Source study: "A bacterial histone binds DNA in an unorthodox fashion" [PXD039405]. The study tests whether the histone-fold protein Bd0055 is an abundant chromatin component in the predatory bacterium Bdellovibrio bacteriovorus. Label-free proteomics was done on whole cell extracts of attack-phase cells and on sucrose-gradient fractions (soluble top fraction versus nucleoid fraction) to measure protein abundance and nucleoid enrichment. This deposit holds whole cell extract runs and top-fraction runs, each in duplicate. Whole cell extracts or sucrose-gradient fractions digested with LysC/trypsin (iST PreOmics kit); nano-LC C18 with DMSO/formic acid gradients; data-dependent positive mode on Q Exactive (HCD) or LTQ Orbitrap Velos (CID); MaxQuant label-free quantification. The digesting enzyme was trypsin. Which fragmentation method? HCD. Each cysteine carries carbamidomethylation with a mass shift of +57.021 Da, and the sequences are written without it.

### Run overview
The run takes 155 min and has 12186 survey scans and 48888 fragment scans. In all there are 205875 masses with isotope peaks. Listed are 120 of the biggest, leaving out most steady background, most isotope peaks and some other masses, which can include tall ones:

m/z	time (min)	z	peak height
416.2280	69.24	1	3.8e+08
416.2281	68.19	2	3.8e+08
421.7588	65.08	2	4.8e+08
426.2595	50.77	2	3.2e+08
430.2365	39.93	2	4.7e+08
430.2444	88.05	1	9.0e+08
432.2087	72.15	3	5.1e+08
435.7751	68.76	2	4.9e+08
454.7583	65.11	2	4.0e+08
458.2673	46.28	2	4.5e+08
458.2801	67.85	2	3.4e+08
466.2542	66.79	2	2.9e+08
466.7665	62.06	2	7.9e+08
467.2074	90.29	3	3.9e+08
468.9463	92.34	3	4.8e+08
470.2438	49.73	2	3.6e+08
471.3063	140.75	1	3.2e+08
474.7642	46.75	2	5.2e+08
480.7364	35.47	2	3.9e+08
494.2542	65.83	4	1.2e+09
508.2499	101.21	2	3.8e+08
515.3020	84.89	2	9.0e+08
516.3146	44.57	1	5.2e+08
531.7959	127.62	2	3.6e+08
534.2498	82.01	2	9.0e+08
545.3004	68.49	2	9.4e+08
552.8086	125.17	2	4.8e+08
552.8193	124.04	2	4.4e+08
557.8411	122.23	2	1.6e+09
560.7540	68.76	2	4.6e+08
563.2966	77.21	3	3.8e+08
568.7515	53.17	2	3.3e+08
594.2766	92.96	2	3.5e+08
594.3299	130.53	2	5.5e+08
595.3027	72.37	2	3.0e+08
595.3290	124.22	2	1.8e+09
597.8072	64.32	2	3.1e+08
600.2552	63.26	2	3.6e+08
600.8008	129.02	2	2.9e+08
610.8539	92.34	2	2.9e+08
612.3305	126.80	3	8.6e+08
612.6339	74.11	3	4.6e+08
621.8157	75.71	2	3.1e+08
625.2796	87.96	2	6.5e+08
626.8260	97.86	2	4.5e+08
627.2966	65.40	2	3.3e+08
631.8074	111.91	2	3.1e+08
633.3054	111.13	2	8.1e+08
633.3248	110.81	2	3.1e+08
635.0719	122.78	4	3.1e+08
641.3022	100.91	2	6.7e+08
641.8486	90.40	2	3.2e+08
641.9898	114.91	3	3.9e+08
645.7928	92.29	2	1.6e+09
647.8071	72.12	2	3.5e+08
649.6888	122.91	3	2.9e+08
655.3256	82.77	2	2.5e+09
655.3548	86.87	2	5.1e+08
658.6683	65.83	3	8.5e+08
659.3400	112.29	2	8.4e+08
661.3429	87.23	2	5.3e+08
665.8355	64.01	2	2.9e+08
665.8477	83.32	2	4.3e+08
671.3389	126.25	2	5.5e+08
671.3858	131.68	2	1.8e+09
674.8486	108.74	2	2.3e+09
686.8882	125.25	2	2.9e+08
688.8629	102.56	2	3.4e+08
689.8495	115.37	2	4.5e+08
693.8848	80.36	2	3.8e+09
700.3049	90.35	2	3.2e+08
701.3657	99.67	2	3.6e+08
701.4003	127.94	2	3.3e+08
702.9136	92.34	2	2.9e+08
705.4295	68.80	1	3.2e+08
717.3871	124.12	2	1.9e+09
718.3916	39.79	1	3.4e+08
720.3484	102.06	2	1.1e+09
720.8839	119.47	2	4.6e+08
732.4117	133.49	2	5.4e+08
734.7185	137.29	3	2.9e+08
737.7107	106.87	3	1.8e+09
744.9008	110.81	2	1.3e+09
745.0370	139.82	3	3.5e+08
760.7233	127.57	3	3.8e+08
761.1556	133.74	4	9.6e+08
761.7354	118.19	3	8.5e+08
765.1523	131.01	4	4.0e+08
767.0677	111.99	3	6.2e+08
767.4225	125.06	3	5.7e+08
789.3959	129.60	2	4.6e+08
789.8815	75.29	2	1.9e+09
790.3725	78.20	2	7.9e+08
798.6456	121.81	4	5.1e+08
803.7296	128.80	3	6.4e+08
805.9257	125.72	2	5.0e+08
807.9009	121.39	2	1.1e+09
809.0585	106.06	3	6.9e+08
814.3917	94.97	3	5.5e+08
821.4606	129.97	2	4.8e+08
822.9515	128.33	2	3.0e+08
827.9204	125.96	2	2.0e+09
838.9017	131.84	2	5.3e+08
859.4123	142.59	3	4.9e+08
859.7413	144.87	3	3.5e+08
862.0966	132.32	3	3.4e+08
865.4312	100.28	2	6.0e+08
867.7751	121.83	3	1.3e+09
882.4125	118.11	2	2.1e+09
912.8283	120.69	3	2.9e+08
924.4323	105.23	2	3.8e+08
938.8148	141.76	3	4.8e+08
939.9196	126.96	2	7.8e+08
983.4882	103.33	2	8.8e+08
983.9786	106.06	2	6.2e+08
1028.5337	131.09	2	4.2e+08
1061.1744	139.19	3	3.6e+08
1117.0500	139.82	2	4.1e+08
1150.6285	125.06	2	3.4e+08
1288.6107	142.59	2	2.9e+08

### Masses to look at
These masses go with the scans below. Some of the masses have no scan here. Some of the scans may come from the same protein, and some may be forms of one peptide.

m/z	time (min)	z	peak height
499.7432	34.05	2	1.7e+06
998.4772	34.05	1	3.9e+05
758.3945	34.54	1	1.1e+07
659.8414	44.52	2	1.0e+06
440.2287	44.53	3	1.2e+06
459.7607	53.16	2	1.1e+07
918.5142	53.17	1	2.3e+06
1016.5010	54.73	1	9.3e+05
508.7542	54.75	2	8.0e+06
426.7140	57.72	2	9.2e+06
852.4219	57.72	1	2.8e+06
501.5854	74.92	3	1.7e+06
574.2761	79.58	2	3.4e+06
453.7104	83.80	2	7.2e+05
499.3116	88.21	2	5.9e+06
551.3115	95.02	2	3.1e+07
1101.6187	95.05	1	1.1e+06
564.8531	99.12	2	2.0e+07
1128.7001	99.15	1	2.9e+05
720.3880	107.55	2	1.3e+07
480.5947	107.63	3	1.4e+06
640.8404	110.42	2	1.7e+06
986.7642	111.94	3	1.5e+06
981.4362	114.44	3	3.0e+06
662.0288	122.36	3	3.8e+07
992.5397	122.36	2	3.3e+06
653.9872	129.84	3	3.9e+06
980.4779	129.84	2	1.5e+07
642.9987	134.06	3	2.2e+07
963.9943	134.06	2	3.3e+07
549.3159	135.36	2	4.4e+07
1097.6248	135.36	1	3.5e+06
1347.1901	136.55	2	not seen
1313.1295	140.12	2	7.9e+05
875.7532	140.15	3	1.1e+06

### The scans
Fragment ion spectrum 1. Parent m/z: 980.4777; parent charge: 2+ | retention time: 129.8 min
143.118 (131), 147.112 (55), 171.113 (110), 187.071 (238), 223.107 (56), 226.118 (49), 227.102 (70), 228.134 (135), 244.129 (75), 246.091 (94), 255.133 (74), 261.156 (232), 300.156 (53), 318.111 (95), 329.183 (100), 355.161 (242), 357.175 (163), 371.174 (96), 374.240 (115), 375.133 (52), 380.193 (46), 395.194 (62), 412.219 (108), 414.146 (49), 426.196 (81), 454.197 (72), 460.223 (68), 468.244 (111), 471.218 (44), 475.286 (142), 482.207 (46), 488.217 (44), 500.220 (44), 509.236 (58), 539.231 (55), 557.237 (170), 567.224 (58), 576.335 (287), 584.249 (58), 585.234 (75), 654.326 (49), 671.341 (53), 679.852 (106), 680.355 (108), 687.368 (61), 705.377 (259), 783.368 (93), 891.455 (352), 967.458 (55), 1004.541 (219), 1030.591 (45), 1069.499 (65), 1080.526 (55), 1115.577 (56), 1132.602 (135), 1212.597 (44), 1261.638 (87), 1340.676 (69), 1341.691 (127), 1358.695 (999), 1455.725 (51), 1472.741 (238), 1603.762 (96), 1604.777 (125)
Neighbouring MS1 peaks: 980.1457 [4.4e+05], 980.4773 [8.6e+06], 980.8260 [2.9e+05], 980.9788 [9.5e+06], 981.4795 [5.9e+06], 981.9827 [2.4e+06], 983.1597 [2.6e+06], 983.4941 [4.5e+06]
What it could be:
* GLGEMNPEQLWETTLNK	high
Source protein: DNA gyrase subunit B (gyrB, Q6MRR8)
Peak annotations: 143.118 [a2], 147.112 [y1], 171.113 [b2], 187.071 [internal GE], 227.102 [internal PE], 228.134 [b3], 244.129 [y2-NH3], 246.091 [internal MN], 261.156 [y2], 300.156 [internal LGE], 318.111 [internal GEM], 329.183 [a4], 355.161 [internal PEQ], 357.175 [b4], 374.240 [y3], 375.133 [internal EMN], 460.223 [a5], 468.244 [internal PEQL], 475.286 [y4], 488.217 [b5], 576.335 [y5], 584.249 [b6-H2O], 585.234 [b6-NH3], 654.326 [internal PEQLW], 671.341 [y11-NH3++], 679.852 [y11++], 680.355 [y11++ M+1], 687.368 [y6-H2O], 705.377 [y6], 783.368 [internal PEQLWE], 891.455 [y7], 1004.541 [y8], 1069.499 [b10], 1115.577 [y9-NH3], 1132.602 [y9], 1261.638 [y10], 1340.676 [y11-H2O], 1358.695 [y11], 1472.741 [y12]

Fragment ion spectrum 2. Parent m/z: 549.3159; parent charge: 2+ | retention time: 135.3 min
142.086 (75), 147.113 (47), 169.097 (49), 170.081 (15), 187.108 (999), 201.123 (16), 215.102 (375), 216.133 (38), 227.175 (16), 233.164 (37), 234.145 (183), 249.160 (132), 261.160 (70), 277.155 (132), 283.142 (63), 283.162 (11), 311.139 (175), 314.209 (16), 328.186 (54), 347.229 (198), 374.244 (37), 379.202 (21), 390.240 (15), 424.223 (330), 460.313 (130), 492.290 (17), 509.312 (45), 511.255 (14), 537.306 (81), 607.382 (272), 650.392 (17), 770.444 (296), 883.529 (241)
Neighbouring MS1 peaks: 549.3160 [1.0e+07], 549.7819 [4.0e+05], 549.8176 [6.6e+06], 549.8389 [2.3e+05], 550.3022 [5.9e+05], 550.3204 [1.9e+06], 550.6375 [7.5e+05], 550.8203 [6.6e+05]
What it could be:
* DVLYFLLSK	high
Source protein: DNA gyrase subunit B (gyrB, Q6MRR8)
Peak annotations: 147.113 [y1], 187.108 [a2], 201.123 [internal LS], 215.102 [b2], 216.133 [y2-H2O], 227.175 [internal LL], 233.164 [internal FL-CO], 234.145 [y2], 249.160 [internal LY-CO], 261.160 [internal FL], 277.155 [internal LY], 283.142 [internal YF-CO], 311.139 [internal YF], 314.209 [internal LLS], 328.186 [b3], 347.229 [y3], 374.244 [internal FLL], 424.223 [internal LYF], 460.313 [y4], 537.306 [internal LYFL], 607.382 [y5], 770.444 [y6], 883.529 [y7]

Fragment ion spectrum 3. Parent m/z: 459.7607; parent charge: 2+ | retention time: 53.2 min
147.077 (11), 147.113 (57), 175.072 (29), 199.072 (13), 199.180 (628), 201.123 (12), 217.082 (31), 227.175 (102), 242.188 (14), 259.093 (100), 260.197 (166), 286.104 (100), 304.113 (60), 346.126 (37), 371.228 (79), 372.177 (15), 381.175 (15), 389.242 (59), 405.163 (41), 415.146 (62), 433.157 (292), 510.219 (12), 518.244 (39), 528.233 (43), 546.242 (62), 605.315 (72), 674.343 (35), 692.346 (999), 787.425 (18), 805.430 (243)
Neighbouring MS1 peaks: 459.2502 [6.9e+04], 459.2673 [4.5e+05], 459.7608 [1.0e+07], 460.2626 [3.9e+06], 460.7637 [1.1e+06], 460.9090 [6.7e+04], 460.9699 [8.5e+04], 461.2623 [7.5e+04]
What it could be:
* IISSEEIK	high
Source protein: DNA gyrase subunit B (gyrB, Q6MRR8)
Peak annotations: 147.077 [internal SS-CO], 147.113 [y1], 175.072 [internal SS], 199.072 [internal SE-H2O], 199.180 [a2], 201.123 [internal IS], 217.082 [internal SE], 227.175 [b2], 242.188 [y2-H2O], 259.093 [internal EE], 260.197 [y2], 286.104 [internal SSE-H2O], 304.113 [internal SSE], 346.126 [internal SEE], 371.228 [y3-H2O], 372.177 [internal EEI], 389.242 [y3], 433.157 [internal SSEE], 605.315 [y5], 692.346 [y6], 787.425 [y7-H2O], 805.430 [y7]

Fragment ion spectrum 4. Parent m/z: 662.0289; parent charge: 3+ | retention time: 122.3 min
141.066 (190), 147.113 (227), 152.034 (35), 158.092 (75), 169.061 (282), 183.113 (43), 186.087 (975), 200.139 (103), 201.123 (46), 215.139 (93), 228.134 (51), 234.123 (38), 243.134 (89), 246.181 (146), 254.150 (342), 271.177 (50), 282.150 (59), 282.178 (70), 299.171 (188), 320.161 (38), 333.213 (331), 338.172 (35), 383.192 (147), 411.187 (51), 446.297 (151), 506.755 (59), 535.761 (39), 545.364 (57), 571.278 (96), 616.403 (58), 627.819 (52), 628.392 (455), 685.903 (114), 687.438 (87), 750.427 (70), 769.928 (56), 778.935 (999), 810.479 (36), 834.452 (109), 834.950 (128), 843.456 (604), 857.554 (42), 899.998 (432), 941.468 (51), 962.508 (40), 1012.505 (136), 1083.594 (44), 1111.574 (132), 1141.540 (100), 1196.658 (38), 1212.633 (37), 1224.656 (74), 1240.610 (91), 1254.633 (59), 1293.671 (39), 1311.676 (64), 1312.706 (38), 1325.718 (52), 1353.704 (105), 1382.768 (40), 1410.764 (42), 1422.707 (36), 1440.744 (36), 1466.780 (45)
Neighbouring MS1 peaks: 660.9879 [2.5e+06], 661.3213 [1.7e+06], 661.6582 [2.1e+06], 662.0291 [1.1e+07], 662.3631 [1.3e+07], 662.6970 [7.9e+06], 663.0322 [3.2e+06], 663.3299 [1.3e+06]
What it could be:
* ANLEGEDIREGLAAVISVK	high
Source protein: DNA gyrase subunit B (gyrB, Q6MRR8)
Peak annotations: 147.113 [y1], 158.092 [a2], 169.061 [b2-NH3], 183.113 [internal IS-H2O], 186.087 [b2], 200.139 [internal NL-CO], 201.123 [internal IS], 215.139 [y4-NH3++], 228.134 [internal NL], 243.134 [internal LE], 246.181 [y2], 271.177 [a3], 299.171 [b3], 333.213 [y3], 411.187 [b4-NH3], 446.297 [y4], 545.364 [y5], 616.403 [y6], 628.392 [y12++], 685.903 [y13++], 687.438 [y7], 750.427 [y14++], 769.928 [y15-H2O++], 778.935 [y15++], 834.452 [y16-H2O++], 834.950 [y16-NH3++], 843.456 [y16++], 899.998 [y17++]

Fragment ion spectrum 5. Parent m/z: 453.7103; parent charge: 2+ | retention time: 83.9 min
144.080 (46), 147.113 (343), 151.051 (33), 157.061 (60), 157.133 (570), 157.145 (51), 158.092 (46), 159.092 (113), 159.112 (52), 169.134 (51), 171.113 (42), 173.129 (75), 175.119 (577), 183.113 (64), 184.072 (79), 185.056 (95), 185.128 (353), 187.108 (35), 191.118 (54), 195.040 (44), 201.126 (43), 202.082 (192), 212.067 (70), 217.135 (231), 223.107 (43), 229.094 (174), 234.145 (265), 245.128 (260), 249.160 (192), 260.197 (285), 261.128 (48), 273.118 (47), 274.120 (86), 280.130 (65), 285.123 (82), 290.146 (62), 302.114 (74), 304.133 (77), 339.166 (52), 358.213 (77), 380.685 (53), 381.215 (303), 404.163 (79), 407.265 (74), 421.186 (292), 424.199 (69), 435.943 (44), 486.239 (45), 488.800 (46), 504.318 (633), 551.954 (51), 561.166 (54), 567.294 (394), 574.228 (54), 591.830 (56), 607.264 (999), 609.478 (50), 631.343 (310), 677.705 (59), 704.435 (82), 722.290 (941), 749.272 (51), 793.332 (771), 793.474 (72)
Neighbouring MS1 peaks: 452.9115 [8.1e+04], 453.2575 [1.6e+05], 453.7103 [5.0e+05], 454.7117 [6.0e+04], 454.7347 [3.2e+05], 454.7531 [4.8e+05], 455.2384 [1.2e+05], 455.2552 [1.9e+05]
What it could be:
* LADWMDR	high
Source protein: DNA gyrase subunit B (gyrB, Q6MRR8)
Peak annotations: 157.133 [a2], 158.092 [y1-NH3], 159.092 [imm(W)], 175.119 [y1], 185.128 [b2], 273.118 [y2-NH3], 274.120 [internal DW-CO], 290.146 [y2], 302.114 [internal DW], 304.133 [y4++], 404.163 [y3-NH3], 421.186 [y3], 486.239 [b4], 607.264 [y4], 722.290 [y5], 793.332 [y6]

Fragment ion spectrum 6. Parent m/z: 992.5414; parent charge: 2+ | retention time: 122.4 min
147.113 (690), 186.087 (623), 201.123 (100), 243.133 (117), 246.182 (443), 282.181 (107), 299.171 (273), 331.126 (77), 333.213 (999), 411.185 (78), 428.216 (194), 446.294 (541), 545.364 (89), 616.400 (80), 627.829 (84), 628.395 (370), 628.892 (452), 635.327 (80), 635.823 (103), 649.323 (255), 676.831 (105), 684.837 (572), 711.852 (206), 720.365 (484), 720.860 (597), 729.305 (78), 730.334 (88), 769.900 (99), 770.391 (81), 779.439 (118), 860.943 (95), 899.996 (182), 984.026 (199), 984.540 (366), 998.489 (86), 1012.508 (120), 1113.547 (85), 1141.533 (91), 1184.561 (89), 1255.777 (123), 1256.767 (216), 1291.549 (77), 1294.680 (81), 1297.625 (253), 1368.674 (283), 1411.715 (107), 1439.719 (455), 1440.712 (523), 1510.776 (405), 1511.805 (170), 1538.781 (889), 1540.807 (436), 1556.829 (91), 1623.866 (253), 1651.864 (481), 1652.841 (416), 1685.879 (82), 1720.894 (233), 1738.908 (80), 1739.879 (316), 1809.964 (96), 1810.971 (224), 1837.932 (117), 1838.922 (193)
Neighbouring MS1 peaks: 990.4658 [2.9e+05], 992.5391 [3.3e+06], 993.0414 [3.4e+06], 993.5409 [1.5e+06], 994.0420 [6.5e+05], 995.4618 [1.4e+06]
The same neutral mass as scan 4, in a different charge state and at about the same time. Shared peaks include that scan's y1, y2, y3, y4, y5, y6, y12++ and y17++.
What it could be:
* ANLEGEDIREGLAAVISVK	high
Source protein: DNA gyrase subunit B (gyrB, Q6MRR8)
Peak annotations: 147.113 [y1], 186.087 [b2], 201.123 [internal IS], 243.133 [internal LE], 246.182 [y2], 299.171 [b3], 333.213 [y3], 411.185 [b4-NH3], 428.216 [b4], 446.294 [y4], 545.364 [y5], 616.400 [y6], 628.395 [y12++], 628.892 [y12++ M+1], 649.323 [b12++], 684.837 [b13++], 711.852 [b14-NH3++], 720.365 [b14++], 729.305 [b7], 769.900 [b15++], 860.943 [b17-H2O++], 899.996 [y17++], 984.026 [precursor-NH3++], 998.489 [b9], 1184.561 [b11], 1255.777 [y12], 1297.625 [b12], 1368.674 [b13], 1411.715 [a14], 1439.719 [b14], 1440.712 [b14 M+1], 1510.776 [a15], 1538.781 [b15], 1623.866 [a16], 1651.864 [b16], 1685.879 [y16], 1720.894 [b17-H2O], 1738.908 [b17], 1809.964 [a18], 1837.932 [b18], 1838.922 [b18 M+1]

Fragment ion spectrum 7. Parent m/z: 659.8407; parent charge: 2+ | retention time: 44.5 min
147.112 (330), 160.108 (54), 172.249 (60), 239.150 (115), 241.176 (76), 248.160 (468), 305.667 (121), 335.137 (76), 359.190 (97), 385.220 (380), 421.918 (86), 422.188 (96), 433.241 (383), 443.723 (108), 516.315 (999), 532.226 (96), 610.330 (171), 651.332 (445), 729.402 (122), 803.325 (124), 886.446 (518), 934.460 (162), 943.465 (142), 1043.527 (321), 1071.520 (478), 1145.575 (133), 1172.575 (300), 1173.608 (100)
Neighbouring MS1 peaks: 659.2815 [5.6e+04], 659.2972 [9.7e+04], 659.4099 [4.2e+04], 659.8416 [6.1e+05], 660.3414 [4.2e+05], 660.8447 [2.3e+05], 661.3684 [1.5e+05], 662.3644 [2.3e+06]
What it could be:
* VREPQFEGQTK	high
Source protein: DNA gyrase subunit B (gyrB, Q6MRR8)
Peak annotations: 147.112 [y1], 239.150 [b2-NH3], 248.160 [y2], 305.667 [b5++], 359.190 [y3-NH3], 385.220 [b3], 433.241 [y4], 443.723 [b7++], 610.330 [b5], 651.332 [precursor-NH3++], 886.446 [b7], 934.460 [y8], 943.465 [b8], 1043.527 [a9], 1071.520 [b9], 1172.575 [b10]

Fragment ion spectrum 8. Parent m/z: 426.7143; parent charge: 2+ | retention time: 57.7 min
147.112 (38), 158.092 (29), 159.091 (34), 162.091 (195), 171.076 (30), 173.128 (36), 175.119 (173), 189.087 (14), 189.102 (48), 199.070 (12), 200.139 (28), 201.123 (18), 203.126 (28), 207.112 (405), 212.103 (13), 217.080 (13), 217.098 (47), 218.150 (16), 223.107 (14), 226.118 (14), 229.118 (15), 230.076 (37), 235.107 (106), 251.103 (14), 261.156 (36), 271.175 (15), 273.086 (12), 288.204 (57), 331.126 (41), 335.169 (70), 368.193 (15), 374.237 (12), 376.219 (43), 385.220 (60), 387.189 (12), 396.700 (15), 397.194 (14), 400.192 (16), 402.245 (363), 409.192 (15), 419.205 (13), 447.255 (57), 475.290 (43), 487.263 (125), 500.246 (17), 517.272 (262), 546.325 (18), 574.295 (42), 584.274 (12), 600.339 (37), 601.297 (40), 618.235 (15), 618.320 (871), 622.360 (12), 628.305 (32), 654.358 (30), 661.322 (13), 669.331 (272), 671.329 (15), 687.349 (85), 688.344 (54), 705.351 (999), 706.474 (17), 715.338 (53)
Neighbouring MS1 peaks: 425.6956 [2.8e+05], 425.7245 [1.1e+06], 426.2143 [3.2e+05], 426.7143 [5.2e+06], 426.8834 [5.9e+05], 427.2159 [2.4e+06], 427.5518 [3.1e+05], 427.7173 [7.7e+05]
What it could be:
* FSTDNLR	high
Source protein: DNA gyrase subunit B (gyrB, Q6MRR8)
Peak annotations: 158.092 [y1-NH3], 171.076 [internal ST-H2O], 175.119 [y1], 189.087 [internal ST], 199.070 [internal TD-H2O], 207.112 [a2], 217.080 [internal TD], 217.098 [b2-H2O], 230.076 [internal DN], 235.107 [b2], 271.175 [y2-NH3], 288.204 [y2], 331.126 [internal TDN], 385.220 [y3-NH3], 402.245 [y3], 500.246 [y4-NH3], 517.272 [y4], 601.297 [y5-NH3], 618.320 [y5], 705.351 [y6]

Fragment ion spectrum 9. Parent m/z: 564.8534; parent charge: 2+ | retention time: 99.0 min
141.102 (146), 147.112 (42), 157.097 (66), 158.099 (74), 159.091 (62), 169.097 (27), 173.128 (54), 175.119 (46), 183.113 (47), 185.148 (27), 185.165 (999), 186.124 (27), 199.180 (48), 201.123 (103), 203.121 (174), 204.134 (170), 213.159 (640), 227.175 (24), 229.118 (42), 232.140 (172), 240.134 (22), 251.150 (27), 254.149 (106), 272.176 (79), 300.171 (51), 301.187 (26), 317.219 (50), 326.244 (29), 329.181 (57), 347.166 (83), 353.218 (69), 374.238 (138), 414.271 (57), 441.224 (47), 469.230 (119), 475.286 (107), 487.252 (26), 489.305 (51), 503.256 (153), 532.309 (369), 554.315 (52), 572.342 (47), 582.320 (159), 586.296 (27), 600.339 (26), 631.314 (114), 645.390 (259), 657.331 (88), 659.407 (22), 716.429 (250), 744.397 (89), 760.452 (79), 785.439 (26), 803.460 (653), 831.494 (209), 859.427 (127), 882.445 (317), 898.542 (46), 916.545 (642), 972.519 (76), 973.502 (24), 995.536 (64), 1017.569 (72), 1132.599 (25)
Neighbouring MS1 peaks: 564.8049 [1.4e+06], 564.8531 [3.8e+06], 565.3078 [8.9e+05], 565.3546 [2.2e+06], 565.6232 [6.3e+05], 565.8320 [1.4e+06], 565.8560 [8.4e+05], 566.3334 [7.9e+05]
What it could be:
* VIISALGTGIGK	high
Source protein: DNA gyrase subunit B (gyrB, Q6MRR8)
Peak annotations: 147.112 [y1], 173.128 [internal IS-CO], 183.113 [internal IS-H2O], 185.165 [a2], 186.124 [y2-H2O], 199.180 [internal II-CO], 201.123 [internal IS], 204.134 [y2], 213.159 [b2], 227.175 [internal II], 317.219 [y3], 326.244 [b3], 329.181 [internal SALG], 374.238 [y4], 475.286 [y5], 532.309 [y6], 645.390 [y7], 716.429 [y8], 785.439 [y9-H2O], 803.460 [y9], 898.542 [y10-H2O], 916.545 [y10]

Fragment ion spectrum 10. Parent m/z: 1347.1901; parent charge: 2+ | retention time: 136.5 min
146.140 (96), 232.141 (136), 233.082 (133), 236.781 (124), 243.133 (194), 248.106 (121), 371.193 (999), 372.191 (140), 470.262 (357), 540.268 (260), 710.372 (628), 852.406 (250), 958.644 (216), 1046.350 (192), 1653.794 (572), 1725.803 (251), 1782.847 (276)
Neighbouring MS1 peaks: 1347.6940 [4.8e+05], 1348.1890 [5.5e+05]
What it could be:
* IEQVLTDLGAWVNSDQTLGITEYK	fairly high
Source protein: DNA gyrase subunit B (gyrB, Q6MRR8)
Peak annotations: 243.133 [b2], 371.193 [b3], 470.262 [b4], 540.268 [y4], 710.372 [y6], 1653.794 [y14]

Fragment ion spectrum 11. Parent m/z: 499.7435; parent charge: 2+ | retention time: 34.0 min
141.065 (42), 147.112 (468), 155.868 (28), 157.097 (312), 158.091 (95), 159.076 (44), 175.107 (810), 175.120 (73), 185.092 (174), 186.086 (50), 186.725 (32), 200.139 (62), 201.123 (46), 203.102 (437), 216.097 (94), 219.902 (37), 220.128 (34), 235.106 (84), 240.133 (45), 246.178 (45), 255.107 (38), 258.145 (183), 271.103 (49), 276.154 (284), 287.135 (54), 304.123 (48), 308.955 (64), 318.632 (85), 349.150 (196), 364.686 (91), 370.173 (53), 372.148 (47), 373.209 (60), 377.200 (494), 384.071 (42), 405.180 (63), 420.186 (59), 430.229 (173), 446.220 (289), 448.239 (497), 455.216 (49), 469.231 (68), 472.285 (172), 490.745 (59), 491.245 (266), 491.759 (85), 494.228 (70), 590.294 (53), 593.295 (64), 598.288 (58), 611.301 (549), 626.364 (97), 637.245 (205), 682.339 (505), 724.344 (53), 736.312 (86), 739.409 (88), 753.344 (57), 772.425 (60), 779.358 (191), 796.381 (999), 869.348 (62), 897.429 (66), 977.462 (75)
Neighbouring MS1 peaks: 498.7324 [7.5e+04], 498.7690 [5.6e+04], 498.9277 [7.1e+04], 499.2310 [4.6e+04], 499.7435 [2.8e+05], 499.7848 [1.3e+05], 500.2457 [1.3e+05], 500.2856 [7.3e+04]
What it could be:
* TTNAYATEK	high
Source protein: DNA gyrase subunit B (gyrB, Q6MRR8)
Peak annotations: 147.112 [y1], 158.091 [internal NA-CO], 175.107 [a2], 185.092 [b2-H2O], 186.086 [internal NA], 203.102 [b2], 216.097 [internal TN], 235.106 [internal AY], 258.145 [y2-H2O], 276.154 [y2], 287.135 [internal TNA], 349.150 [internal NAY], 370.173 [b4-H2O], 377.200 [y3], 420.186 [internal NAYA], 430.229 [y4-H2O], 448.239 [y4], 593.295 [y5-H2O], 611.301 [y5], 682.339 [y6], 779.358 [y7-NH3], 796.381 [y7], 897.429 [y8]

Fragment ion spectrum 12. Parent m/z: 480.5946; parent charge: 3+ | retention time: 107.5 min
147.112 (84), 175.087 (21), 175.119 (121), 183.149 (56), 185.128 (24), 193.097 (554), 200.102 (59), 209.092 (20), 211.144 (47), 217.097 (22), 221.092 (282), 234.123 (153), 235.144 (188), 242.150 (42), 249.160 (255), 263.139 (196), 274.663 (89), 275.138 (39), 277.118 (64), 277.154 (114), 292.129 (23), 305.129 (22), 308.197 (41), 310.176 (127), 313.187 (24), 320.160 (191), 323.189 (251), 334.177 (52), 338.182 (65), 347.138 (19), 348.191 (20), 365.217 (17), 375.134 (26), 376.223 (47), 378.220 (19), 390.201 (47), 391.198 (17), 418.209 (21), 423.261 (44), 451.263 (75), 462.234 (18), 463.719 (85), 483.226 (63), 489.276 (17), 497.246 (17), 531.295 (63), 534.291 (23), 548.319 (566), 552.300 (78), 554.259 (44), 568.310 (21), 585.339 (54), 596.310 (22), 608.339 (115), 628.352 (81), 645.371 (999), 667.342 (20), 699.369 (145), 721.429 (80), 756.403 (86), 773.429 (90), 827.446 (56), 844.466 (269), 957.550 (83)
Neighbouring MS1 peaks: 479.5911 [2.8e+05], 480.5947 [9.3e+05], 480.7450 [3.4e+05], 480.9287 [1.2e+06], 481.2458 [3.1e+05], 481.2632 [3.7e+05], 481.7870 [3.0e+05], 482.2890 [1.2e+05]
What it could be:
* GYVYIAQPPLYR	high
Source protein: DNA gyrase subunit B (gyrB, Q6MRR8)
Peak annotations: 175.119 [y1], 183.149 [internal PL-CO], 185.128 [internal IA], 193.097 [a2], 200.102 [internal AQ], 211.144 [internal PL], 221.092 [b2], 235.144 [internal YV-CO], 249.160 [internal YI-CO], 263.139 [internal YV], 274.663 [y4++], 277.154 [internal YI], 308.197 [internal PPL], 313.187 [internal IAQ], 320.160 [b3], 323.189 [y5++], 338.182 [y2], 348.191 [internal YIA], 376.223 [internal VYI], 451.263 [y3], 483.226 [b4], 531.295 [y4-NH3], 548.319 [y4], 552.300 [y9-NH3++], 568.310 [a5], 596.310 [b5], 645.371 [y5], 667.342 [b6], 756.403 [y6-NH3], 773.429 [y6], 827.446 [y7-NH3], 844.466 [y7], 957.550 [y8]

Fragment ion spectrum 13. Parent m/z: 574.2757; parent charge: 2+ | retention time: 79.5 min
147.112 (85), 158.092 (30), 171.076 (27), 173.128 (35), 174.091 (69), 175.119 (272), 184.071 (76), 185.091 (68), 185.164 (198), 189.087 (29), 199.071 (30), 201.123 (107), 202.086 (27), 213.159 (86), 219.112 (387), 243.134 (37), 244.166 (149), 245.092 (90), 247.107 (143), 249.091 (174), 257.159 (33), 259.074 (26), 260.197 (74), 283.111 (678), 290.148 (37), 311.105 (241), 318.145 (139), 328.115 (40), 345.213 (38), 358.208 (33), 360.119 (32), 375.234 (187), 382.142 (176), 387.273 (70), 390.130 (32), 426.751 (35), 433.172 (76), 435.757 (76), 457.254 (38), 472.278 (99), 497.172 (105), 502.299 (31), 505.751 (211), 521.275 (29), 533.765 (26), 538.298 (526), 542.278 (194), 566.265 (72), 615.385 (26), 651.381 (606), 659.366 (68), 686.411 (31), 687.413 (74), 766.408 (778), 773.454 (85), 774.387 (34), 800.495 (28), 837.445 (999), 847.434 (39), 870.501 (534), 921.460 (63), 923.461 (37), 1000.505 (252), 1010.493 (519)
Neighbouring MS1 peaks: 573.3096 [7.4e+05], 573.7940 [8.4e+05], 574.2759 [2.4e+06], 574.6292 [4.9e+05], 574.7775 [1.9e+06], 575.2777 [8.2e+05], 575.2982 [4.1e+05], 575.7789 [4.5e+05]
What it could be:
* M(ox)YADIYTVR	high
Source protein: DNA gyrase subunit B (gyrB, Q6MRR8)
Peak annotations: 158.092 [y1-NH3], 173.128 [internal TV-CO], 175.119 [y1], 201.123 [internal TV], 247.107 [b2-CH4SO], 257.159 [y2-NH3], 283.111 [a2], 311.105 [b2], 318.145 [b3-CH4SO], 358.208 [y3-NH3], 375.234 [y3], 382.142 [b3], 433.172 [b4-CH4SO], 497.172 [b4], 521.275 [y4-NH3], 538.298 [y4], 542.278 [precursor-CH4SO++], 651.381 [y5], 766.408 [y6], 837.445 [y7], 1000.505 [y8]

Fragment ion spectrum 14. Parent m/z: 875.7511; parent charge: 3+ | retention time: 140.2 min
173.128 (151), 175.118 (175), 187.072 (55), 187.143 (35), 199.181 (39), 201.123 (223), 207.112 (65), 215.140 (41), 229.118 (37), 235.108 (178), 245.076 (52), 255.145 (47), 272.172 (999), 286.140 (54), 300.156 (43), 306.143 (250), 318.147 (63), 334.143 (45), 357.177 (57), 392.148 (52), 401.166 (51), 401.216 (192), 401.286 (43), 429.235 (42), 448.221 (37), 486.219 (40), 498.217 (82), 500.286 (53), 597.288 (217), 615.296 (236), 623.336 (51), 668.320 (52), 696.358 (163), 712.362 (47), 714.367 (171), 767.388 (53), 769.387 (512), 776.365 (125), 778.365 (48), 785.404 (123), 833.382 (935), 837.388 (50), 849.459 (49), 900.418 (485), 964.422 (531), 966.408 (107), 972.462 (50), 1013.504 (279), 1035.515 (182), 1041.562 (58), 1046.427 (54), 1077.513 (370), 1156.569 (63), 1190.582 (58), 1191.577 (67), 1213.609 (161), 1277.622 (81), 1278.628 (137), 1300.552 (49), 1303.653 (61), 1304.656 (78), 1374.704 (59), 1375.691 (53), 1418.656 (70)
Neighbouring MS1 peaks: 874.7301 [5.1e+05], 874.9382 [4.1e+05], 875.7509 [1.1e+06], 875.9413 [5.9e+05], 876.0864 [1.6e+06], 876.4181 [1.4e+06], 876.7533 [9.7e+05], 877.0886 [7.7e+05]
What it could be:
* VTIDDAVAADETFSILMGEM(ox)VEPR	high
Source protein: DNA gyrase subunit B (gyrB, Q6MRR8)
Peak annotations: 173.128 [a2], 175.118 [y1], 187.072 [internal DA], 187.143 [internal TI-CO], 201.123 [b2], 207.112 [internal FS-CO], 215.140 [internal TI], 229.118 [internal ID], 235.108 [internal FS], 245.076 [internal DE], 255.145 [y2-NH3], 272.172 [y2], 286.140 [internal DAV], 357.177 [internal DAVA], 401.166 [internal DDAV], 401.216 [y3], 429.235 [b4], 500.286 [y4], 597.288 [b6-H2O], 615.296 [b6], 696.358 [b7-H2O], 712.362 [y6-CH4SO], 714.367 [b7], 767.388 [b8-H2O], 769.387 [y7-CH4SO], 776.365 [y6], 785.404 [b8], 833.382 [y7], 900.418 [y8-CH4SO], 964.422 [y8], 1013.504 [y9-CH4SO], 1077.513 [y9], 1190.582 [y10], 1191.577 [y10 M+1], 1277.622 [y11]

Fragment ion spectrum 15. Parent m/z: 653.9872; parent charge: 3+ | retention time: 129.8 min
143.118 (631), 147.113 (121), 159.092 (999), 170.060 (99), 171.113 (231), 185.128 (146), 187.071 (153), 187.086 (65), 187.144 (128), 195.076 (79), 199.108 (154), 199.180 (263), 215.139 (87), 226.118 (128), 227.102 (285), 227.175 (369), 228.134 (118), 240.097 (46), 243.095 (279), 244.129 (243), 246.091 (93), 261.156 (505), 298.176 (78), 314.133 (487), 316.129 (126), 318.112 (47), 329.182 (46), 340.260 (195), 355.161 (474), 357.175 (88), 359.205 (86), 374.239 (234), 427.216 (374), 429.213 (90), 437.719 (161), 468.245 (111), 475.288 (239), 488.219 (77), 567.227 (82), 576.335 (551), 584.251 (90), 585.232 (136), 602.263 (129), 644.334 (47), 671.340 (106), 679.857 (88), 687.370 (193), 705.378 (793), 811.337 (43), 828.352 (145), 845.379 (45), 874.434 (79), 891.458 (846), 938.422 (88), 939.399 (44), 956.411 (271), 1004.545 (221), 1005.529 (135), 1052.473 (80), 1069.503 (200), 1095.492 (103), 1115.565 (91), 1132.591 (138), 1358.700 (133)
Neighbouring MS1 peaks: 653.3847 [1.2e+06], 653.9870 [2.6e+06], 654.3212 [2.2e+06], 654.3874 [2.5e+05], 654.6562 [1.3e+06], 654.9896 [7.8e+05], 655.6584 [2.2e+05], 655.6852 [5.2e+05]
Same neutral mass as scan 1, at another charge and at about the same time. Recurring here: that scan's y4, y5, y6, y7, y8, y9, y11 and y11++.
What it could be:
* GLGEMNPEQLWETTLNK	high
Source protein: DNA gyrase subunit B (gyrB, Q6MRR8)
Peak annotations: 143.118 [a2], 147.113 [y1], 159.092 [imm(W)], 171.113 [b2], 187.071 [internal GE], 187.144 [internal TL-CO], 199.108 [internal PE-CO], 215.139 [internal TL], 227.102 [internal PE], 228.134 [b3], 244.129 [y2-NH3], 246.091 [internal MN], 261.156 [y2], 316.129 [internal WE], 318.112 [internal GEM], 329.182 [a4], 355.161 [internal PEQ], 357.175 [b4], 374.239 [y3], 429.213 [internal LWE], 437.719 [y7-NH3++], 468.245 [internal PEQL], 475.288 [y4], 488.219 [b5], 576.335 [y5], 584.251 [b6-H2O], 585.232 [b6-NH3], 602.263 [b6], 671.340 [y11-NH3++], 679.857 [y11++], 687.370 [y6-H2O], 705.378 [y6], 811.337 [b8-NH3], 828.352 [b8], 874.434 [y7-NH3], 891.458 [y7], 938.422 [b9-H2O], 939.399 [b9-NH3], 956.411 [b9], 1004.545 [y8], 1052.473 [b10-NH3], 1069.503 [b10], 1115.565 [y9-NH3], 1132.591 [y9], 1358.700 [y11]

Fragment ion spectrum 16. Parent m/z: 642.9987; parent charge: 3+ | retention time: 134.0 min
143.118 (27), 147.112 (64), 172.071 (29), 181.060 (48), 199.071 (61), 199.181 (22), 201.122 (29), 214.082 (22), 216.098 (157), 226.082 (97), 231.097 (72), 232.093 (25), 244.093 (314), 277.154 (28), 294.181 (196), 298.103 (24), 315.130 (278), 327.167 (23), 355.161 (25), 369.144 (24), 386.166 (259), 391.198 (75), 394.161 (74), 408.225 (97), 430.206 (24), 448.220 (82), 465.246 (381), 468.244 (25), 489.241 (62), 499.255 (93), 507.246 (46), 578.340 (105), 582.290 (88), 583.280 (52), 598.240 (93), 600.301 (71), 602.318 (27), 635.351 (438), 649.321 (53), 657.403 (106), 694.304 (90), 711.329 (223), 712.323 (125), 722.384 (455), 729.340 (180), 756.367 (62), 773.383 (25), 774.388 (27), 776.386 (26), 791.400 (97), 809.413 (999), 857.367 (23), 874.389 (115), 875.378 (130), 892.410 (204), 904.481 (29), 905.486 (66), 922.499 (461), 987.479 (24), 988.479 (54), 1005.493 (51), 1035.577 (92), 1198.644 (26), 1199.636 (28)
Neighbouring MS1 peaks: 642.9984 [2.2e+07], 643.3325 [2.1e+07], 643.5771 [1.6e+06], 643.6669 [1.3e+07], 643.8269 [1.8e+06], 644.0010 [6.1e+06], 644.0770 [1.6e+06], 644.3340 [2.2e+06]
What it could be:
* NEAALTEYLLSSGLGNFK	high
Source protein: DNA gyrase subunit B (gyrB, Q6MRR8)
Peak annotations: 147.112 [y1], 172.071 [internal GN], 201.122 [internal LS], 214.082 [internal SSG-H2O], 216.098 [a2], 226.082 [b2-H2O], 231.097 [internal TE], 232.093 [internal SSG], 244.093 [b2], 277.154 [y2-NH3], 294.181 [y2], 298.103 [b3-NH3], 315.130 [b3], 369.144 [b4-NH3], 386.166 [b4], 391.198 [y3-NH3], 394.161 [internal TEY], 408.225 [y3], 448.220 [y4-NH3], 465.246 [y4], 499.255 [b5], 507.246 [internal LTEY], 582.290 [b6-H2O], 583.280 [b6-NH3], 600.301 [b6], 635.351 [y6], 711.329 [b7-H2O], 712.323 [b7-NH3], 722.384 [y7], 729.340 [b7], 791.400 [y8-H2O], 809.413 [y8], 874.389 [b8-H2O], 875.378 [b8-NH3], 892.410 [b8], 904.481 [y9-H2O], 922.499 [y9], 987.479 [b9-H2O], 1005.493 [b9], 1035.577 [y10], 1198.644 [y11], 1199.636 [y11 M+1]

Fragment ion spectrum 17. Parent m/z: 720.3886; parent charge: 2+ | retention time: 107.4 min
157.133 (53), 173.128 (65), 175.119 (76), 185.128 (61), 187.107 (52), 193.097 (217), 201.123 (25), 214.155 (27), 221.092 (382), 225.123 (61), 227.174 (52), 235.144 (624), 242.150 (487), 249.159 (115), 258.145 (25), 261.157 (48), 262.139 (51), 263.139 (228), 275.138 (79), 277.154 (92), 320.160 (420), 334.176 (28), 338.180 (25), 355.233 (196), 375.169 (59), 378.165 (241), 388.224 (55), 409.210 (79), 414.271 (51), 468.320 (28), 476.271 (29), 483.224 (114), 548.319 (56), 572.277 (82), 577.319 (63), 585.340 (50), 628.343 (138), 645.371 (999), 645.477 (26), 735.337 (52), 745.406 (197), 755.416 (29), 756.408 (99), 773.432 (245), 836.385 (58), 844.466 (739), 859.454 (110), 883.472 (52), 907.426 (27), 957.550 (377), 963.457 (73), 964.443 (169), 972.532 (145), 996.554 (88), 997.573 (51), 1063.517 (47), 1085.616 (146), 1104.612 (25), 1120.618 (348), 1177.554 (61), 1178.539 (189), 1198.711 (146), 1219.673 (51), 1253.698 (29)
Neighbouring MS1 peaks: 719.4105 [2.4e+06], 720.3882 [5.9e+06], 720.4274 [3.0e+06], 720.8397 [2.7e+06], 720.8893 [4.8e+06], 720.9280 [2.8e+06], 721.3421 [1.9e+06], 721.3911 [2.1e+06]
Same neutral mass as scan 12, at another charge and at about the same time. Recurring here: that scan's b4, y1, y2, y4, y5, y6, y7 and y8.
What it could be:
* GYVYIAQPPLYR	high
Source protein: DNA gyrase subunit B (gyrB, Q6MRR8)
Peak annotations: 157.133 [internal IA-CO], 175.119 [y1], 185.128 [internal IA], 193.097 [a2], 221.092 [b2], 235.144 [internal YV-CO], 249.159 [internal YI-CO], 263.139 [internal YV], 277.154 [internal YI], 320.160 [b3], 338.180 [y2], 483.224 [b4], 548.319 [y4], 628.343 [y5-NH3], 645.371 [y5], 756.408 [y6-NH3], 773.432 [y6], 844.466 [y7], 957.550 [y8], 1120.618 [y9], 1219.673 [y10]
Likely interfering peptide: LQIIINPATTVEK/2 at m/z 720.43, with 242.150 [b2], 355.233 [b3], 468.320 [b4], 476.271 [y4], 577.319 [y5], 745.406 [y7], 859.454 [y8], 972.532 [y9], 1085.616 [y10], 1198.711 [y11]

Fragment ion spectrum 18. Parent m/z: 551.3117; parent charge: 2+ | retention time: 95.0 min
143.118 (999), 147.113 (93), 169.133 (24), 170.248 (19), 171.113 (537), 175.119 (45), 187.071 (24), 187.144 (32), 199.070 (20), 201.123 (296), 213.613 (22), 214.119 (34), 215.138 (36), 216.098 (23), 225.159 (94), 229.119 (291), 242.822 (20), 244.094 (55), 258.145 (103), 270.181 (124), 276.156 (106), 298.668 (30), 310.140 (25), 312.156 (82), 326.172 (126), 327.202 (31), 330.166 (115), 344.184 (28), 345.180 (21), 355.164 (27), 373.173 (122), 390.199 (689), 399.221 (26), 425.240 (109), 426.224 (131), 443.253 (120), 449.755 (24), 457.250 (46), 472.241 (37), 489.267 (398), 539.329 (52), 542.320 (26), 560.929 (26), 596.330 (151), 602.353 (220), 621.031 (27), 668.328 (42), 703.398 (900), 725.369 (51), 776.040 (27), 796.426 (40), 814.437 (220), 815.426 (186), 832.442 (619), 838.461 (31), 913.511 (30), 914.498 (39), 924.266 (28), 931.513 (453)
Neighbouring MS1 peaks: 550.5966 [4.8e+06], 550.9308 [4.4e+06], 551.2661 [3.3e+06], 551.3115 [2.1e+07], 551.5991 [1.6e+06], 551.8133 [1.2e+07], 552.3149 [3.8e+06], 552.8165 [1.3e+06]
What it could be:
* GIVETLVNEK	high
Source protein: DNA gyrase subunit B (gyrB, Q6MRR8)
Peak annotations: 143.118 [a2], 147.113 [y1], 171.113 [b2], 187.144 [internal TL-CO], 201.123 [internal VE-CO], 214.119 [internal VN], 215.138 [internal TL], 216.098 [internal NE-CO], 229.119 [internal VE], 244.094 [internal NE], 258.145 [y2-H2O], 270.181 [b3], 276.156 [y2], 312.156 [internal VET-H2O], 326.172 [internal ETL-H2O], 327.202 [internal LVN], 330.166 [internal VET], 344.184 [internal ETL], 373.173 [y3-NH3], 390.199 [y3], 399.221 [b4], 443.253 [internal IVET], 457.250 [y8-H2O++], 472.241 [y4-NH3], 489.267 [y4], 602.353 [y5], 703.398 [y6], 814.437 [y7-H2O], 815.426 [y7-NH3], 832.442 [y7], 913.511 [y8-H2O], 931.513 [y8]

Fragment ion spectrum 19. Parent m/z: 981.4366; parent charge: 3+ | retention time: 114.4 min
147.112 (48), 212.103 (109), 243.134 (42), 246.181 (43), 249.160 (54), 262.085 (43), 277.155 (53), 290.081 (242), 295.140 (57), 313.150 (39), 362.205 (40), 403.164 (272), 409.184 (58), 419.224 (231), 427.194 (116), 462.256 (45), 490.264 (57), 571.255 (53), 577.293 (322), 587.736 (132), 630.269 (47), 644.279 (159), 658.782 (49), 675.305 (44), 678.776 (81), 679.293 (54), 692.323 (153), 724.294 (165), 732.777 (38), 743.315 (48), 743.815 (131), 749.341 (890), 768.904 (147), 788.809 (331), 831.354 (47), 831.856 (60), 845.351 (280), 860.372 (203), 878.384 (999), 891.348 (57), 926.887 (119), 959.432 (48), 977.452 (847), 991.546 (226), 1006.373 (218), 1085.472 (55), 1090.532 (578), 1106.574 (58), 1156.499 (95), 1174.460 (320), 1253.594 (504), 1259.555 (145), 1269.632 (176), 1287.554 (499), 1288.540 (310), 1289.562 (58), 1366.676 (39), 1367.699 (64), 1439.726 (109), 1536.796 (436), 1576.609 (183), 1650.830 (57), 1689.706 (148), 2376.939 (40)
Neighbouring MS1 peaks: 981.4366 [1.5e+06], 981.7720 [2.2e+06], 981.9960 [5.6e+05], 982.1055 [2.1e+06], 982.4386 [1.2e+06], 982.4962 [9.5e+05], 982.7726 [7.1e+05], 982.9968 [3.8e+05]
What it could be:
* MADCQERDPALCELYLVEGDSAGGSAK	high
Source protein: DNA gyrase subunit B (gyrB, Q6MRR8)
Peak annotations: 147.112 [y1], 243.134 [internal EL], 249.160 [internal LY-CO], 262.085 [internal CE-CO], 277.155 [internal LY], 290.081 [internal CE], 362.205 [y4], 403.164 [internal LCE], 419.224 [y5], 490.264 [y6], 571.255 [internal PALCE], 577.293 [y7], 587.736 [b10++], 644.279 [b11++], 675.305 [y8-NH3], 692.323 [y8], 724.294 [b12++], 749.341 [y9], 788.809 [b13++], 845.351 [b14++], 860.372 [y10-H2O], 878.384 [y10], 891.348 [b7], 926.887 [b15++], 959.432 [y11-H2O], 977.452 [y11], 1006.373 [b8], 1090.532 [y12], 1174.460 [b10], 1253.594 [y13], 1259.555 [a11], 1287.554 [b11], 1366.676 [y14], 1576.609 [b13], 1689.706 [b14]

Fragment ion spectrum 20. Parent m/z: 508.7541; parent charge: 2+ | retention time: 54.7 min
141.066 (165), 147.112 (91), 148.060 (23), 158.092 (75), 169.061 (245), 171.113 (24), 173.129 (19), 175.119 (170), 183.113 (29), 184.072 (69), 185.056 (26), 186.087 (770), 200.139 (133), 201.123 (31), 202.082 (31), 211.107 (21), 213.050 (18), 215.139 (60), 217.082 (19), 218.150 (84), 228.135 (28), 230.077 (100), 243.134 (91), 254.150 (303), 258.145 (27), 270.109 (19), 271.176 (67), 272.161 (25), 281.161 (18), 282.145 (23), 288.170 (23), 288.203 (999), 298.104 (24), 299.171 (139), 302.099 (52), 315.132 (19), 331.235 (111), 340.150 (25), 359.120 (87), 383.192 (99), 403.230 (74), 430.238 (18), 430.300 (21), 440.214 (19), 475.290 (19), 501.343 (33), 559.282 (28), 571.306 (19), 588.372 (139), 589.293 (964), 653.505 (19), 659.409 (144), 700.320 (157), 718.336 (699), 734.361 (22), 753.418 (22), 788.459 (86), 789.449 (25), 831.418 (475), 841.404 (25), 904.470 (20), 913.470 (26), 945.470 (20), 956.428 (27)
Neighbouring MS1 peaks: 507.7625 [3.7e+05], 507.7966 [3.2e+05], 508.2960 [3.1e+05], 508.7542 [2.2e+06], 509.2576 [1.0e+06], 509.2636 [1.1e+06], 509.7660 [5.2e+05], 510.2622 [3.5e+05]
Against scan 6, the neutral mass is about 967.57 Da lighter. Recurring here: that scan's b2 and b3. Moved by the same mass: that scan's y12 to 288.203 (y2 here).
What it could be:
* ANLEGEDIR	high
Source protein: DNA gyrase subunit B (gyrB, Q6MRR8)
Peak annotations: 158.092 [a2], 169.061 [b2-NH3], 175.119 [y1], 186.087 [b2], 200.139 [internal NL-CO], 215.139 [internal LE-CO], 228.135 [internal NL], 243.134 [internal LE], 271.176 [a3], 281.161 [b3-H2O], 282.145 [b3-NH3], 288.203 [y2], 299.171 [b3], 302.099 [internal GED], 403.230 [y3], 589.293 [y5], 700.320 [y6-H2O], 718.336 [y6], 831.418 [y7], 945.470 [y8]

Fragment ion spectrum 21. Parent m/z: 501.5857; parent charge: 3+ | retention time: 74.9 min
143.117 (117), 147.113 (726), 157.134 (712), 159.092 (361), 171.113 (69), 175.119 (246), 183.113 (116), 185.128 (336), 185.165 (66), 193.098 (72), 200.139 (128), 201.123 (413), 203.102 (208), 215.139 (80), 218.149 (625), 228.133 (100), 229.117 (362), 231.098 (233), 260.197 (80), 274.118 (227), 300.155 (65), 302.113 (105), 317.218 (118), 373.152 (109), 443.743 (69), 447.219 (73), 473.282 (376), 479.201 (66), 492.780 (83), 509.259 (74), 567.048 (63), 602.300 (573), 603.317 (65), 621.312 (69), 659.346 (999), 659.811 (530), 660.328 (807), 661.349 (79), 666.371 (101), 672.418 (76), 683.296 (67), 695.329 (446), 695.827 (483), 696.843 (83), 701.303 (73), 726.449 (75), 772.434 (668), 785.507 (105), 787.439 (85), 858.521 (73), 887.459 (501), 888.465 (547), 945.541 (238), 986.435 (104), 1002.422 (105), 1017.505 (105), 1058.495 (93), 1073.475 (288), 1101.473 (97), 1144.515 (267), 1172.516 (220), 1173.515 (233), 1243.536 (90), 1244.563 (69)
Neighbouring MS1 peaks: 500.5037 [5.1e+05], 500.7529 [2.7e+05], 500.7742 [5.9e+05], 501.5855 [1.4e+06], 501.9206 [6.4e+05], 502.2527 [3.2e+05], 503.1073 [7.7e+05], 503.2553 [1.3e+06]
Against scan 5, the neutral mass is about 596.33 Da heavier. Recurring here: that scan's b2. Shifted by that mass, divided by the ion's charge: scan 5's y3 to 1017.505 (y9 here), y4++ to 602.300 (y10++ here).
What it could be:
* LADWMDRNPSVAK	fairly high
* LADWM(ox)DRNPAVAK	very low
More than one sequence is compatible with the scan.
Source protein: DNA gyrase subunit B (gyrB, Q6MRR8)
Peak annotations for the leading candidate: 147.113 [y1], 157.134 [a2], 159.092 [imm(W)], 185.128 [b2], 200.139 [y2-H2O], 201.123 [y2-NH3], 218.149 [y2], 300.155 [b3], 317.218 [y3], 373.152 [internal ADW], 443.743 [y8++], 509.259 [y9++], 602.300 [y10++], 659.811 [y11++], 695.329 [y12++], 695.827 [y12++ M+1], 1017.505 [y9]
Likely interfering peptide: IDIGEGQIR/2 at m/z 500.77, with 175.119 [y1], 229.117 [b2], 473.282 [y4], 659.346 [y6], 772.434 [y7], 887.459 [y8]

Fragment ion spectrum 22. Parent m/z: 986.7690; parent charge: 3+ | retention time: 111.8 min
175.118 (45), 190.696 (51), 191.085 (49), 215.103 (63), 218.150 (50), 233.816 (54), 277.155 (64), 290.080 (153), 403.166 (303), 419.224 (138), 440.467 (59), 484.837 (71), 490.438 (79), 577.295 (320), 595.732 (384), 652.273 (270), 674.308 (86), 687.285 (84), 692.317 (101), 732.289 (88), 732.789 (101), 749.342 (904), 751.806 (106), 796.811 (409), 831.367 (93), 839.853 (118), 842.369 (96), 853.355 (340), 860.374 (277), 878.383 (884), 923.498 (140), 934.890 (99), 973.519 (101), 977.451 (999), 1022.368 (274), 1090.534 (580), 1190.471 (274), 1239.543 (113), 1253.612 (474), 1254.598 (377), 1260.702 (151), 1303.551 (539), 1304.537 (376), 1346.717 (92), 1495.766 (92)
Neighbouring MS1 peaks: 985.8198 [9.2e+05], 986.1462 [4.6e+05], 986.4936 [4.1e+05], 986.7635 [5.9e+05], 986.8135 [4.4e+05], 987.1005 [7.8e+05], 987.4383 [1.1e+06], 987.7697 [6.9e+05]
Against scan 19, this peptide measures about 16.00 Da heavier. The peaks in common include scan 19's y5, y7, y8, y9, y10, y11, y12 and y13. Moved by the same mass, divided by the ion's charge: scan 19's b8 to 1022.368, b10 to 1190.471, b10++ to 595.732, b11 to 1303.551, b11++ to 652.273.
What it could be:
* M(ox)ADCQERDPALCELYLVEGDSAGGSAK	high
Source protein: DNA gyrase subunit B (gyrB, Q6MRR8)
Peak annotations: 191.085 [a2], 218.150 [y2], 277.155 [internal LY], 290.080 [internal CE], 403.166 [internal LCE], 419.224 [y5], 577.295 [y7], 595.732 [b10++], 652.273 [b11++], 674.308 [y8-H2O], 692.317 [y8], 732.289 [b12++], 732.789 [b12++ M+1], 749.342 [y9], 796.811 [b13++], 853.355 [b14++], 860.374 [y10-H2O], 878.383 [y10], 934.890 [b15++], 977.451 [y11], 1022.368 [b8], 1090.534 [y12], 1190.471 [b10], 1239.543 [b11-CH4SO], 1253.612 [y13], 1303.551 [b11]

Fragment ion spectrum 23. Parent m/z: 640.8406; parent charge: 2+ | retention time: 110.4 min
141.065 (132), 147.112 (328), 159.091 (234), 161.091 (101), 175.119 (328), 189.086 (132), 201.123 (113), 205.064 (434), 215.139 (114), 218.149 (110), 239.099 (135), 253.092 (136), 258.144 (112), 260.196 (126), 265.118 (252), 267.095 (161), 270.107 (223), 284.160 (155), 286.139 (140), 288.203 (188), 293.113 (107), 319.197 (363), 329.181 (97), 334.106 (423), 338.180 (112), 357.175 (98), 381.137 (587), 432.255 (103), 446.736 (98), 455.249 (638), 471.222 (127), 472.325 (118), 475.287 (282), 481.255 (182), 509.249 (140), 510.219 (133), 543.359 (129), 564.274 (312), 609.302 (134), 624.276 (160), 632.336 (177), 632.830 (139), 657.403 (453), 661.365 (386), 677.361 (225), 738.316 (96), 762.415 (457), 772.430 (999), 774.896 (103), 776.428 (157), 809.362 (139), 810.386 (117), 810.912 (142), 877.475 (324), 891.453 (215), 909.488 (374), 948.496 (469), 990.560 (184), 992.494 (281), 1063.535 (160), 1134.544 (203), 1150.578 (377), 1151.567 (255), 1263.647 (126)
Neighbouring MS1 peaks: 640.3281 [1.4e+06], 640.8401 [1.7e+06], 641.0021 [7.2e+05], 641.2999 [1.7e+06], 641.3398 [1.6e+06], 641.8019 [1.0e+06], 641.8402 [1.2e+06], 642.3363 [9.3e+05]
What it could be:
* (pyro)-QFIHDNALLAR	high
Source protein: DNA gyrase subunit B (gyrB, Q6MRR8)
Peak annotations: 175.119 [y1], 446.736 [y8-NH3++], 455.249 [y8++], 472.325 [y4], 481.255 [a4], 509.249 [b4], 543.359 [y5], 624.276 [b5], 657.403 [y6], 738.316 [b6], 772.430 [y7], 809.362 [b7], 909.488 [y8]
Likely interfering peptide: M(ox)GEWTWGVTAK/2 at m/z 641.30, with 147.112 [y1], 205.064 [b2], 218.149 [y2], 319.197 [y3], 334.106 [b3], 475.287 [y5], 661.365 [y6], 762.415 [y7], 948.496 [y8]

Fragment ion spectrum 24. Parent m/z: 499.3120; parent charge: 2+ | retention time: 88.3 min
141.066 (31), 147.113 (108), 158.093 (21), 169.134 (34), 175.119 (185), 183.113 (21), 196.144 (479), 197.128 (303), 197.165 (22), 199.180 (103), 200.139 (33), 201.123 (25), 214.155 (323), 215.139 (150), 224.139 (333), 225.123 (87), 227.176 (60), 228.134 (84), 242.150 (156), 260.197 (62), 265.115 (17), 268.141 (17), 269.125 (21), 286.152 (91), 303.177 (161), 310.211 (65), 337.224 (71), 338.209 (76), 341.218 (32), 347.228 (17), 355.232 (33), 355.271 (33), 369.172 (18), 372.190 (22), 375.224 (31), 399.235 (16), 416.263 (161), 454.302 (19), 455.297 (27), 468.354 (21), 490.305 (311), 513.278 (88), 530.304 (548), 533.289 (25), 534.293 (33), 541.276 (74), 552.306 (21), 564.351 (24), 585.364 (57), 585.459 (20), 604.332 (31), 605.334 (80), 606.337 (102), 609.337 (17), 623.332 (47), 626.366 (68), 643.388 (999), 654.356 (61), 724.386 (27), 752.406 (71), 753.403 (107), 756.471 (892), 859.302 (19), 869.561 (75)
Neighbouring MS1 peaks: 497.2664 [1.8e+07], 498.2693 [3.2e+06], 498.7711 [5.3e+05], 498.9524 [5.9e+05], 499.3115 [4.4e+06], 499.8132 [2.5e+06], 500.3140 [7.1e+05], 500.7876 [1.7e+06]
What it could be:
* QLILNIQR	high
Source protein: DNA gyrase subunit B (gyrB, Q6MRR8)
Peak annotations: 158.093 [y1-NH3], 175.119 [y1], 199.180 [internal LI-CO], 200.139 [internal LN-CO], 214.155 [a2], 224.139 [b2-H2O], 225.123 [b2-NH3], 227.176 [internal LI], 228.134 [internal LN], 242.150 [b2], 286.152 [y2-NH3], 303.177 [y2], 337.224 [b3-H2O], 338.209 [b3-NH3], 341.218 [internal ILN], 355.232 [b3], 399.235 [y3-NH3], 416.263 [y3], 454.302 [internal LILN], 490.305 [precursor-H2O++], 513.278 [y4-NH3], 530.304 [y4], 564.351 [b5-H2O], 626.366 [y5-NH3], 643.388 [y5], 756.471 [y6], 869.561 [y7]

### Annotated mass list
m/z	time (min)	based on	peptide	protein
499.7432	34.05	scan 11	TTNAYATEK	gyrB
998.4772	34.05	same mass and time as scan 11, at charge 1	TTNAYATEK	gyrB
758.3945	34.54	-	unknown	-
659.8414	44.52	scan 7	VREPQFEGQTK	gyrB
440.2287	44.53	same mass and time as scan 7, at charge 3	VREPQFEGQTK	gyrB
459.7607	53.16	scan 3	IISSEEIK	gyrB
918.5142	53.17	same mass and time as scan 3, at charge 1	IISSEEIK	gyrB
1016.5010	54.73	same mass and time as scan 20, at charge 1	ANLEGEDIR	gyrB
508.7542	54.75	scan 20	ANLEGEDIR	gyrB
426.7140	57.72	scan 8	FSTDNLR	gyrB
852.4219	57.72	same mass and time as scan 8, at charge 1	FSTDNLR	gyrB
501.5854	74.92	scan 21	LADWMDRNPSVAK	gyrB
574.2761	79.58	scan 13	M(ox)YADIYTVR	gyrB
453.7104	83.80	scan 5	LADWMDR	gyrB
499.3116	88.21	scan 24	QLILNIQR	gyrB
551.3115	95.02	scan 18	GIVETLVNEK	gyrB
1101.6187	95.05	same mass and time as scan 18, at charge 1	GIVETLVNEK	gyrB
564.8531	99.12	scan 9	VIISALGTGIGK	gyrB
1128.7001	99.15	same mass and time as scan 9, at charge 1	VIISALGTGIGK	gyrB
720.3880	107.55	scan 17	GYVYIAQPPLYR	gyrB
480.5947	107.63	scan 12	GYVYIAQPPLYR	gyrB
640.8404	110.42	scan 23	(pyro)-QFIHDNALLAR	gyrB
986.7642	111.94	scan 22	M(ox)ADCQERDPALCELYLVEGDSAGGSAK	gyrB
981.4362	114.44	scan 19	MADCQERDPALCELYLVEGDSAGGSAK	gyrB
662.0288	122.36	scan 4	ANLEGEDIREGLAAVISVK	gyrB
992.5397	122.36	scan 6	ANLEGEDIREGLAAVISVK	gyrB
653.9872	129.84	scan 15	GLGEMNPEQLWETTLNK	gyrB
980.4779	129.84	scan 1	GLGEMNPEQLWETTLNK	gyrB
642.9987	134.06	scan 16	NEAALTEYLLSSGLGNFK	gyrB
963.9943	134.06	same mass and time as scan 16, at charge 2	NEAALTEYLLSSGLGNFK	gyrB
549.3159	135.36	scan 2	DVLYFLLSK	gyrB
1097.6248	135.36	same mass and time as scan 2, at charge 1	DVLYFLLSK	gyrB
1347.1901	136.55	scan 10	IEQVLTDLGAWVNSDQTLGITEYK	gyrB
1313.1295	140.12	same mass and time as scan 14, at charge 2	VTIDDAVAADETFSILMGEM(ox)VEPR	gyrB
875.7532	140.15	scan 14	VTIDDAVAADETFSILMGEM(ox)VEPR	gyrB

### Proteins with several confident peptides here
- Scans 1, 2, 3, 4, 5, 6, 7, 8, 9, 10, 11, 12, 13, 14, 15, 16, 17, 18, 19, 20, 21, 22, 23 and 24: 20 peptides of DNA gyrase subunit B (gyrB, Q6MRR8). These scans cover residues 296-304, 312-341, 351-373, 411-437, 465-484, 529-540, 552-569, 583-590, 605-613, 627-650, 662-670, 679-685, 743-759, 767-790 and 792-802 of its 806 residues.